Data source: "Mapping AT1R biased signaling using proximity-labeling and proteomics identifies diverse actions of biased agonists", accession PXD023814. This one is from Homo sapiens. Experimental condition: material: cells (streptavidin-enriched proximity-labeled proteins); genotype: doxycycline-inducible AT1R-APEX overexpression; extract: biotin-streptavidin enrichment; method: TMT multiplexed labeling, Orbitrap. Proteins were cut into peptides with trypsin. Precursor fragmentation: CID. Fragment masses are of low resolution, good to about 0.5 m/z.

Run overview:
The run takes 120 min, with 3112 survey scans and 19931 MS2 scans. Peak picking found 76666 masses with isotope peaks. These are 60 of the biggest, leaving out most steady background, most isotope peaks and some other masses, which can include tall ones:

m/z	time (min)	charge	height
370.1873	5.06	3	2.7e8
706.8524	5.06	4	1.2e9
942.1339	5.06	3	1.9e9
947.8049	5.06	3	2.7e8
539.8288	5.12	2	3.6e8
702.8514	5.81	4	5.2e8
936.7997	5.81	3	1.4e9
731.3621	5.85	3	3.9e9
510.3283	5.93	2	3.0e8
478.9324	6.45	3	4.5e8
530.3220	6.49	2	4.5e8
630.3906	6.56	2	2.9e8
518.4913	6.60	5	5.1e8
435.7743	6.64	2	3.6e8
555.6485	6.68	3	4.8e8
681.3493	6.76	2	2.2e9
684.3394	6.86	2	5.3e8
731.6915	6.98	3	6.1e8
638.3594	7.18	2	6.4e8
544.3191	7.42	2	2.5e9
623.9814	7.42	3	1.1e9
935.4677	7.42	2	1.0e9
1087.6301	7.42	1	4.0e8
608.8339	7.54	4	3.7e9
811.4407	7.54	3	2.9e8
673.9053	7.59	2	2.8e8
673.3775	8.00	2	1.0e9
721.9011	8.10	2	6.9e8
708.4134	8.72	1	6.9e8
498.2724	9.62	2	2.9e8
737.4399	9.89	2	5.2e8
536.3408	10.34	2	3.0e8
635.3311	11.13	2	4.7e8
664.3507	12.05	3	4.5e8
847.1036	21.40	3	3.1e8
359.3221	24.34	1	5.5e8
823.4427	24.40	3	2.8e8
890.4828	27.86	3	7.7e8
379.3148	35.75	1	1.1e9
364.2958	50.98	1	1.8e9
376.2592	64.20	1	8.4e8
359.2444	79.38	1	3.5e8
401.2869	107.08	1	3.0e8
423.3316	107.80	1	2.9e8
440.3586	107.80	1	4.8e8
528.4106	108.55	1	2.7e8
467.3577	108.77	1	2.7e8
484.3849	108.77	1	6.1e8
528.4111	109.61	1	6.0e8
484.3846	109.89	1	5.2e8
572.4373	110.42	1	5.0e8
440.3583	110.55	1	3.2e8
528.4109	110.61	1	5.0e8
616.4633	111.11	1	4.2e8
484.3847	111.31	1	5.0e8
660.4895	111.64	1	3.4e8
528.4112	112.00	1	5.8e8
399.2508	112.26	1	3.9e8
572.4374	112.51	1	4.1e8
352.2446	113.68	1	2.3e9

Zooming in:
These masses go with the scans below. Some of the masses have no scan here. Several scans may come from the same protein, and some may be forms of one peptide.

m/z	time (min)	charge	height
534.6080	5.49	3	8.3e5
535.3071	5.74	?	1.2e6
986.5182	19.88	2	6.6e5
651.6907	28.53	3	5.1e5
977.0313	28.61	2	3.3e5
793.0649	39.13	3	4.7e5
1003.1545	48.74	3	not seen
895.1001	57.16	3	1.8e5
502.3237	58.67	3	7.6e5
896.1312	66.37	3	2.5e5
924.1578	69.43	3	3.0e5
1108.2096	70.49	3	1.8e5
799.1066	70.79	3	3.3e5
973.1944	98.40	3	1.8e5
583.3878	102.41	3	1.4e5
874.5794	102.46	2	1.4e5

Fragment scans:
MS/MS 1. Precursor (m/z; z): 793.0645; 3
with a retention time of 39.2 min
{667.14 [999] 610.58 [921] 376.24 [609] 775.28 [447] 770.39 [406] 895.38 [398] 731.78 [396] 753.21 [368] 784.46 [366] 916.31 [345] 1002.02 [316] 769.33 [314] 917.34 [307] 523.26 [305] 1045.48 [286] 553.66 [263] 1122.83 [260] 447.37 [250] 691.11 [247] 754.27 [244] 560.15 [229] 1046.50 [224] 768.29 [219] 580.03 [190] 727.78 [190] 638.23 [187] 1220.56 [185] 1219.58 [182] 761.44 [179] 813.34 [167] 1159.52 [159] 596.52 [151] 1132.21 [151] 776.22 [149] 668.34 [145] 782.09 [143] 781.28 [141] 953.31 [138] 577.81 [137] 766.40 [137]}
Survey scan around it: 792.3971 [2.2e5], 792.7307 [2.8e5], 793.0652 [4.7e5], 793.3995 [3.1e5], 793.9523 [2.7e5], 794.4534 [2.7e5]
What each peak is:
  376.24 y1 +K[TMT6plex]
  523.26 y2 +F
  638.23 y3 +D
  753.21 y4 +D
  916.31 y5 +Y
  1045.48 y6 +E
  580.03 y7++ +I
  553.66 b8++
  1219.58 b9 +I
  610.58 b9++
  731.78 b11++ +IE
  813.34 b12++ +Y
  667.14 b3 or b10++
  1046.50 y6 isotope
Putative peptide: [TMT6plex]-C[Carbamidomethyl]YNPGLDGIIEYDDFK[TMT6plex]
Match confidence: near certain, 99%

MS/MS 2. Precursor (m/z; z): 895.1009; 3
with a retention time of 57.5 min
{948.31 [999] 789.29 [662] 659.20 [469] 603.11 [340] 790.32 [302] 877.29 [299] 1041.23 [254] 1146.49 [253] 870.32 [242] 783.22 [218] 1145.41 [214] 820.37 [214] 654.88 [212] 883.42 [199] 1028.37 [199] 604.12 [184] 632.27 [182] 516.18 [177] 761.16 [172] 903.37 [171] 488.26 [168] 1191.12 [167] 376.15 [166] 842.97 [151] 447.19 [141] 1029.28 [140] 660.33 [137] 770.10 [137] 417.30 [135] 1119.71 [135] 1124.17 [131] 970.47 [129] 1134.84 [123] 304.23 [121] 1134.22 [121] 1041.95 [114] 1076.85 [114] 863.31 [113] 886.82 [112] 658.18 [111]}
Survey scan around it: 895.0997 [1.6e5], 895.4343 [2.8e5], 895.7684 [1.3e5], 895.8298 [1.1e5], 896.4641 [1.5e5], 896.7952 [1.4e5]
What each peak is:
  488.26 y4
  603.11 y5 +D
  789.29 y6 +W
  659.20 b4
  903.37 b6 +PF
  654.88 b9++ +NQY
  948.31 b14++
  1134.22 b17++ +WDA
  516.18 a3
  770.10 y12++ or b11++
  1145.41 y9 or b8
  660.33 b4 isotope
  790.32 y6 isotope
Putative peptide: [TMT6plex]-SNLDPFNQYTEDQIWDALER
Match confidence: very likely, 90%

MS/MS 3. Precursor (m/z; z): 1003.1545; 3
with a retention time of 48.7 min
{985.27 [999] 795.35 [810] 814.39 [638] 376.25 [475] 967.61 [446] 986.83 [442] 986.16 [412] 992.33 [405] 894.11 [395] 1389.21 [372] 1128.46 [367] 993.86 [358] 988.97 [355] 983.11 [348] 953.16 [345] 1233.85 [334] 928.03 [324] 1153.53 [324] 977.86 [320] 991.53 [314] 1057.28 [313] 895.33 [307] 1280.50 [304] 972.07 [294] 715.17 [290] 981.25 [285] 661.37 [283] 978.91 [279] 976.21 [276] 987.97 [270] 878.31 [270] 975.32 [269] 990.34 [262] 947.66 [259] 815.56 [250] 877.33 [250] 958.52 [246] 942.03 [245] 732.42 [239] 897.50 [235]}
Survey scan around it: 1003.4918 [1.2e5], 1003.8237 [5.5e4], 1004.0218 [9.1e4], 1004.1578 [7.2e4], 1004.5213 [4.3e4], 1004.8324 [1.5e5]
What each peak is:
  795.35 y7
  894.11 y8 +V
  1128.46 y10 +PH
  928.03 y15++
  992.33 y16++ +E
  715.17 b5
  814.39 b6 +V
  1153.53 b9 +PLE
  988.97 b15++
  1057.28 b16++ +H
  877.33 y8-NH3
  815.56 b6 isotope
Putative peptide: [TMT6plex]-NTVGNVPLEWYDDFPHVGYDLDGR
Match confidence: very likely, 90%

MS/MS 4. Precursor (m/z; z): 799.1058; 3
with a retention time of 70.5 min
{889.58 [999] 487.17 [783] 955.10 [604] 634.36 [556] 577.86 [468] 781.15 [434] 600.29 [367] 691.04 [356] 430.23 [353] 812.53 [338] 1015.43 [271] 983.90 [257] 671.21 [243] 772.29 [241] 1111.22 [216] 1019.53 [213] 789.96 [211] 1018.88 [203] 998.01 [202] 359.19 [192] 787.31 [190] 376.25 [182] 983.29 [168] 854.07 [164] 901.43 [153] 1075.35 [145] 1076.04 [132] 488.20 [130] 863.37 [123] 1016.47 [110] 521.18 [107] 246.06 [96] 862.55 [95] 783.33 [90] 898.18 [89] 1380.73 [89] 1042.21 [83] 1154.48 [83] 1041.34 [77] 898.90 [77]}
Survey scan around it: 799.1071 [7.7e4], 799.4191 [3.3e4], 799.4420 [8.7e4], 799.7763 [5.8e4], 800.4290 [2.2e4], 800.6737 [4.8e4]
What each peak is:
  246.06 y2 +AR
  359.19 y3 +L
  430.23 y4 +A
  487.17 y5 +G
  600.29 y6 +L
  671.21 y7 +A
  772.29 y8 +T
  901.43 y9 +E
  1015.43 y10 +N
  783.33 b5
  1041.34 b7 +EE
  521.18 b7++
  1154.48 b8 +L
  577.86 b8++
  634.36 b9++ +L
  1380.73 b10 +L
  691.04 b10++
  812.53 b12++ +NE
  898.18 b14++ +TA
  955.10 b15++ +L
  983.90 b16++ +G
  1019.53 b17++ +A
  1075.35 b18++ +L
  1111.22 b19++ +A
  854.07 b13-H2O++
  889.58 b14-H2O++
  863.37 y16++ or b13++
  488.20 y5 isotope
  1016.47 y10 isotope
Putative peptide: [TMT6plex]-NPDNLEELLLNETALGALAR
Match confidence: near certain, 99%

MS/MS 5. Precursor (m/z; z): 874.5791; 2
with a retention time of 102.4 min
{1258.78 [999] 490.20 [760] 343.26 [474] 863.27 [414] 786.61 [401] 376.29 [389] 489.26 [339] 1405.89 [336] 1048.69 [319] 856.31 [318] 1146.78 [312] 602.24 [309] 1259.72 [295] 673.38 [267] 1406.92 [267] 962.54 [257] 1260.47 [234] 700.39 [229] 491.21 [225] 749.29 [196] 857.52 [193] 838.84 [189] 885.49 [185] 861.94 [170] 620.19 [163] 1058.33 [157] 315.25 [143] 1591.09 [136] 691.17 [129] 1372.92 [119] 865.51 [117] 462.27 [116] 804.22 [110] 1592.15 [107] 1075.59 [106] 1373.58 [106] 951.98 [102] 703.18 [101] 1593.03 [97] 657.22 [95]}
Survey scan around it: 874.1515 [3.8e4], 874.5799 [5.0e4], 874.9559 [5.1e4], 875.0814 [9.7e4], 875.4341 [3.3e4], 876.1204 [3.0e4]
What each peak is:
  376.29 y1 +K[TMT6plex]
  489.26 y2 +L
  602.24 y3 +L
  673.38 y4 +A
  786.61 y5 +L
  885.49 y6 +V
  1048.69 y7 +Y
  1258.78 y9 +PL
  1405.89 y10 +F
  343.26 b1 +[TMT6plex]-L
  490.20 b2 +F
  700.39 b4 +PL
  863.27 b5 +Y
  962.54 b6 +V
  1075.59 b7 +L
  1146.78 b8 +A
  1372.92 b10 +LL
  315.25 a1
  462.27 a2
  865.51 parent-H2O++
  491.21 b2 isotope
  1406.92 y10 isotope
Putative peptide: [TMT6plex]-LFPLYVLALLK[TMT6plex]
Match confidence: near certain, 99%

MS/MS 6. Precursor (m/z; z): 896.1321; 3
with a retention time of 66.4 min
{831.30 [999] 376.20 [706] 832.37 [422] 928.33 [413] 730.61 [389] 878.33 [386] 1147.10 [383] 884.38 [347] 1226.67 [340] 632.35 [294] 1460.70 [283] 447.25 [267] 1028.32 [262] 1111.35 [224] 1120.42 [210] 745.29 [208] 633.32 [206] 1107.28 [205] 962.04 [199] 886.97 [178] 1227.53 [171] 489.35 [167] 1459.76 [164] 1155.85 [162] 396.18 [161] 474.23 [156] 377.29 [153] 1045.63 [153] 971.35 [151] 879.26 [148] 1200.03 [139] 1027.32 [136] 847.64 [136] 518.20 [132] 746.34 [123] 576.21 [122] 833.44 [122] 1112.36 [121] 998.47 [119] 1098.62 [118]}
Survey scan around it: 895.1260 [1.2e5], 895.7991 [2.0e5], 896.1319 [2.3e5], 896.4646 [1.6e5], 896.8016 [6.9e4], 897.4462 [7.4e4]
What each peak is:
  474.23 y3 +WLR
  1045.63 y8
  1459.76 y12
  730.61 y12++
  831.30 b6
  1098.62 b9 +PVA
  1226.67 b10 +Q
  878.33 b15++
  1200.03 b20++
  928.33 b7 or y16++
  832.37 b6 isotope
  1227.53 b10 isotope
Putative peptide: [TMT6plex]-QSSEGIPVAQPSVMDDIEVWLR as its M+1 isotope
Match confidence: very likely, 90%

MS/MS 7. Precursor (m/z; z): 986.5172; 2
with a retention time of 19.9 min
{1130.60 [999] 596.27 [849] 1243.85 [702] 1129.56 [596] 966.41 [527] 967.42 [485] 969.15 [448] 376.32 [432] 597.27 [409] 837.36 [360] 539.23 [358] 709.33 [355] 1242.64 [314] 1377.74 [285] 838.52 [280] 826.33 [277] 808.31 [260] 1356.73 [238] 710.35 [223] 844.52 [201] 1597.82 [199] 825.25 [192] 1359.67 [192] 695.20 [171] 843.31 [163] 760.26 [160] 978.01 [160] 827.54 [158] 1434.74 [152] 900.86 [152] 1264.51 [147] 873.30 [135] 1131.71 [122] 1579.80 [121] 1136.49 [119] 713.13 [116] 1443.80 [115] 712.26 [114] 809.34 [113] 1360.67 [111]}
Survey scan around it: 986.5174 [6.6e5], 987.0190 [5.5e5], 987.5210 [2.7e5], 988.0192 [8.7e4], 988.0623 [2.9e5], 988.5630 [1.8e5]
What each peak is:
  376.32 y1 +K[TMT6plex]
  539.23 y2 +Y
  596.27 y3 +G
  709.33 y4 +L
  837.36 y5 +Q
  966.41 y6 +E
  1129.56 y7 +Y
  1242.64 y8 +L
  900.86 y14++
  843.31 b9
  712.26 b8-H2O
  825.25 b9-H2O
  826.33 b9-NH3
  713.13 b8-NH3 or y10-H2O++
  597.27 y3 isotope
Putative peptide: TANEGGSLLYEQLGYK[TMT6plex]
Match confidence: near certain, 99%

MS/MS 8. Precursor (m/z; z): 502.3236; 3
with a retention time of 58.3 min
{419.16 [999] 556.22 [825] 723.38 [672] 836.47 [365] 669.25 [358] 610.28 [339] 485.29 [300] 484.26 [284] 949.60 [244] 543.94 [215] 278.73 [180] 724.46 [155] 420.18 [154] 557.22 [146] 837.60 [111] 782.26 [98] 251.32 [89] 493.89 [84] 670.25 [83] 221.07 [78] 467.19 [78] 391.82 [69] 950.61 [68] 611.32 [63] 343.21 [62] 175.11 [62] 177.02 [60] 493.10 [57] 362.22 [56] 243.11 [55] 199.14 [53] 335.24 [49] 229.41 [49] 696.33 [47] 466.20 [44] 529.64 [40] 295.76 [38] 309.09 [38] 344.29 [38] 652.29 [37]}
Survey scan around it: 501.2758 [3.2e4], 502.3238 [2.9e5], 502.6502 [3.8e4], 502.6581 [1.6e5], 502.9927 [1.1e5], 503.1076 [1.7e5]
What each peak is:
  175.11 y1 +R
  419.16 y3 +PF
  556.22 y4 +H
  278.73 y4++
  669.25 y5 +L
  335.24 y5++
  782.26 y6 +L
  391.82 y6++
  343.21 b1 +[TMT6plex]-L
  610.28 b4 +PLG
  723.38 b5 +L
  362.22 b5++
  836.47 b6 +L
  949.60 b7 +L
  543.94 b8++ +H
  652.29 y5-NH3
  466.20 b7-H2O++
  420.18 y3 isotope
  557.22 y4 isotope
  611.32 b4 isotope
  670.25 y5 isotope
  724.46 b5 isotope
  837.60 b6 isotope
  950.61 b7 isotope
Putative peptide: [TMT6plex]-LPLGLLLHPFR
Match confidence: near certain, 99%

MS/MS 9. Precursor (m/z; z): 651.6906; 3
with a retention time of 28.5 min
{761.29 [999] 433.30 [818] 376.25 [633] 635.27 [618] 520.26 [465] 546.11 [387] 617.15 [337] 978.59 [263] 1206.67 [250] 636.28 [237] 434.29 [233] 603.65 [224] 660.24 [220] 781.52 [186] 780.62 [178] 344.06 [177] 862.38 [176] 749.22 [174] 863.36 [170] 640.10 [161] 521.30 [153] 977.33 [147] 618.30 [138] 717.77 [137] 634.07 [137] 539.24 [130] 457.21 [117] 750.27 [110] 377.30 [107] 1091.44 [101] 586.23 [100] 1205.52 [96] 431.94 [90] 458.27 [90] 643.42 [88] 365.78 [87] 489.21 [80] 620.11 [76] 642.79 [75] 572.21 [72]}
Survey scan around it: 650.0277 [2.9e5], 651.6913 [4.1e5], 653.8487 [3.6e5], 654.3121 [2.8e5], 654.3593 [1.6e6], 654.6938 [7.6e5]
What each peak is:
  376.25 y1 +K[TMT6plex]
  433.30 y2 +G
  520.26 y3 +S
  635.27 y4 +D
  1091.44 y8
  457.21 b2 +[TMT6plex]-QV
  586.23 b3 +E
  862.38 b5 +YL
  977.33 b6 +D
  1205.52 b8 +LD
  603.65 b8++
  660.24 b9++ +L
  717.77 b10++ +D
  761.29 b11++ +S
  546.11 y8++ or b7++
  749.22 b4 or y11++
  377.30 y1 isotope
  434.29 y2 isotope
  521.30 y3 isotope
  636.28 y4 isotope
Putative peptide: [TMT6plex]-QVEYLDLDLDSGK[TMT6plex]
Match confidence: near certain, 99%

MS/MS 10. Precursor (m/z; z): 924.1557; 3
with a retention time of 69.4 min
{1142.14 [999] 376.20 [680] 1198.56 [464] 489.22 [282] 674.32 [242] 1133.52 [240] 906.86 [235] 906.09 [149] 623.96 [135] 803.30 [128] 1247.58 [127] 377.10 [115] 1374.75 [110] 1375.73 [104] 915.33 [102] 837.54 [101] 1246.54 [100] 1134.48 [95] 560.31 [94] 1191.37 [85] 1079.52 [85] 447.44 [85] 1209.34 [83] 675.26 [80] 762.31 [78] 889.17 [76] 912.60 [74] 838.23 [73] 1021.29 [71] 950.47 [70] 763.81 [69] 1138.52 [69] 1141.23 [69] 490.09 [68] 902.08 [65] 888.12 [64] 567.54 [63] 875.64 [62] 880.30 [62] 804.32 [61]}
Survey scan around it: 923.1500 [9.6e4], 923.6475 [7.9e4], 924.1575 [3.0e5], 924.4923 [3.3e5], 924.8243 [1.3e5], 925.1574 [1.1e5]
What each peak is:
  376.20 y1 +K[TMT6plex]
  489.22 y2 +L
  560.31 y3 +A
  674.32 y4 +N
  803.30 y5 +E
  950.47 y6 +F
  1079.52 y7 +E
  762.31 b4
  1133.52 b7 +EEI
  1246.54 b8 +I
  623.96 b8++
  1374.75 b9 +Q
  1198.56 b18++
  837.54 b12-H2O++
  902.08 b13-H2O++
  377.10 y1 isotope
  490.09 y2 isotope
  675.26 y4 isotope
  804.32 y5 isotope
  1134.48 b7 isotope
  1375.73 b9 isotope
Putative peptide: [TMT6plex]-LQQYEEIIQSTEEFENALK[TMT6plex]
Match confidence: near certain, 99%

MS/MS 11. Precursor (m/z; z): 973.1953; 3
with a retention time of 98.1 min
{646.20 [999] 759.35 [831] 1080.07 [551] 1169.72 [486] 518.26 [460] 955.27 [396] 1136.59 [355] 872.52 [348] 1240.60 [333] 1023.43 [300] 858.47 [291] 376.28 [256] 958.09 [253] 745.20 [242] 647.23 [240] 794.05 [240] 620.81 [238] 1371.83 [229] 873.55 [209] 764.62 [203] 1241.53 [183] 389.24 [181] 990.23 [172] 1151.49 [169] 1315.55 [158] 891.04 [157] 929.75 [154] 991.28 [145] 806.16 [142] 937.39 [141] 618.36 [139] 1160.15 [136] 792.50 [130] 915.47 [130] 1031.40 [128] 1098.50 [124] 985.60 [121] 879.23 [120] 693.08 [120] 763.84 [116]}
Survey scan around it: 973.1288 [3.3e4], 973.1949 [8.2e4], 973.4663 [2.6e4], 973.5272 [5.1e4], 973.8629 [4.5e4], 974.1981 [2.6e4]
What each peak is:
  389.24 y3 +TIR
  518.26 y4 +E
  646.20 y5 +Q
  759.35 y6 +I
  872.52 y7 +L
  985.60 y8 +L
  1098.50 b8
  1169.72 b9 +A
  1240.60 b10 +A
  1371.83 b11 +M
  1023.43 b17++
  1080.07 b18++ +L
  1136.59 b19++ +I
  1315.55 b22++ +QET
  958.09 b16-H2O++
  647.23 y5 isotope
  873.55 y7 isotope
  1241.53 b10 isotope
Putative peptide: [TMT6plex]-ILILDEATAAMDTETDLLIQETIR
Match confidence: very likely, 90%

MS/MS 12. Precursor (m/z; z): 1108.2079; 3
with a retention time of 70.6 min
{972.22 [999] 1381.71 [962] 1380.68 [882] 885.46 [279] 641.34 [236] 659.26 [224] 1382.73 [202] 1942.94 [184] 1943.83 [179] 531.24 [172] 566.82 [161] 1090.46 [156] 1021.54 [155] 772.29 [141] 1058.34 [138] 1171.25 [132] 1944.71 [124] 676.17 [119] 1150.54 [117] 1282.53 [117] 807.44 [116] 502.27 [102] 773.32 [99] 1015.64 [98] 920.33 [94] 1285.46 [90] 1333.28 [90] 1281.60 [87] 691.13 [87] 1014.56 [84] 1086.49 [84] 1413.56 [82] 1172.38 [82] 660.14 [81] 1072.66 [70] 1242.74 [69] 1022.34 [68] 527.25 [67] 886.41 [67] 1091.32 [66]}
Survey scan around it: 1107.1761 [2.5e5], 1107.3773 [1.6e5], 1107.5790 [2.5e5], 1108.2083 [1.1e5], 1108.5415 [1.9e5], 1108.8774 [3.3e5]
What each peak is:
  531.24 y4
  659.26 y5 +Q
  772.29 y6 +L
  885.46 y7 +L
  1014.56 y8 +E
  1242.74 y10 +DL
  1942.94 y17
  972.22 y17++
  676.17 b4
  807.44 b5 +M
  920.33 b6 +L
  1150.54 b8 +TE
  1281.60 b9 +M
  1380.68 b10 +V
  641.34 y5-H2O or b9++
  1021.54 b7 or y18++
  660.14 y5 isotope
  886.41 y7 isotope
  1943.83 y17 isotope
Putative peptide: [TMT6plex]-VMSEMLTEMVPGQEDSSDLELLQELNR
Match confidence: near certain, 99%

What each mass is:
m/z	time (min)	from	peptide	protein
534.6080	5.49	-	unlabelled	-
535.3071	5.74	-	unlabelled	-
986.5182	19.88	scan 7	TANEGGSLLYEQLGYK[TMT6plex]	SLC38A2
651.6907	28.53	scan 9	[TMT6plex]-QVEYLDLDLDSGK[TMT6plex]	GAB1
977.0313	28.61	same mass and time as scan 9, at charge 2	[TMT6plex]-QVEYLDLDLDSGK[TMT6plex]	GAB1
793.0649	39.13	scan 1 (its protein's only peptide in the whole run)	[TMT6plex]-C[Carbamidomethyl]YNPGLDGIIEYDDFK[TMT6plex]	NFKB2 (rests on one peptide)
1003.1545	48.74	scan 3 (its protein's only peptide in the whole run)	[TMT6plex]-NTVGNVPLEWYDDFPHVGYDLDGR	BOP1 (rests on one peptide)
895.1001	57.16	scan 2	[TMT6plex]-SNLDPFNQYTEDQIWDALER	ABCC5
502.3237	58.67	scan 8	[TMT6plex]-LPLGLLLHPFR	SEC24B
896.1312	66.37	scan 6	[TMT6plex]-QSSEGIPVAQPSVMDDIEVWLR as its M+1 isotope	TOM1L2
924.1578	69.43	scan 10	[TMT6plex]-LQQYEEIIQSTEEFENALK[TMT6plex]	ZW10
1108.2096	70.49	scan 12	[TMT6plex]-VMSEMLTEMVPGQEDSSDLELLQELNR	TOM1L2
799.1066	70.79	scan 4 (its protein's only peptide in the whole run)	[TMT6plex]-NPDNLEELLLNETALGALAR	KIFAP3 (rests on one peptide)
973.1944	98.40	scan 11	[TMT6plex]-ILILDEATAAMDTETDLLIQETIR	ABCC5
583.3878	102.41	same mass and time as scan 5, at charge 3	[TMT6plex]-LFPLYVLALLK[TMT6plex]	SEC24B
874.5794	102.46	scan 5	[TMT6plex]-LFPLYVLALLK[TMT6plex]	SEC24B

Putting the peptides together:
- Scans 2 and 11: 2 peptides of ATP-binding cassette sub-family C member 5 (ABCC5, O15440). These scans cover residues 1286-1305 and 1350-1373 of its 1437 residues.
- Scans 5 and 8: 2 peptides of Protein transport protein Sec24B (SEC24B, O95487). These scans cover residues 579-589 and 1073-1083 of its 1268 residues.
- Scans 6 and 12: 2 peptides of TOM1-like protein 2 (TOM1L2, Q6ZVM7). These scans cover residues 237-263 and 422-443 of its 507 residues.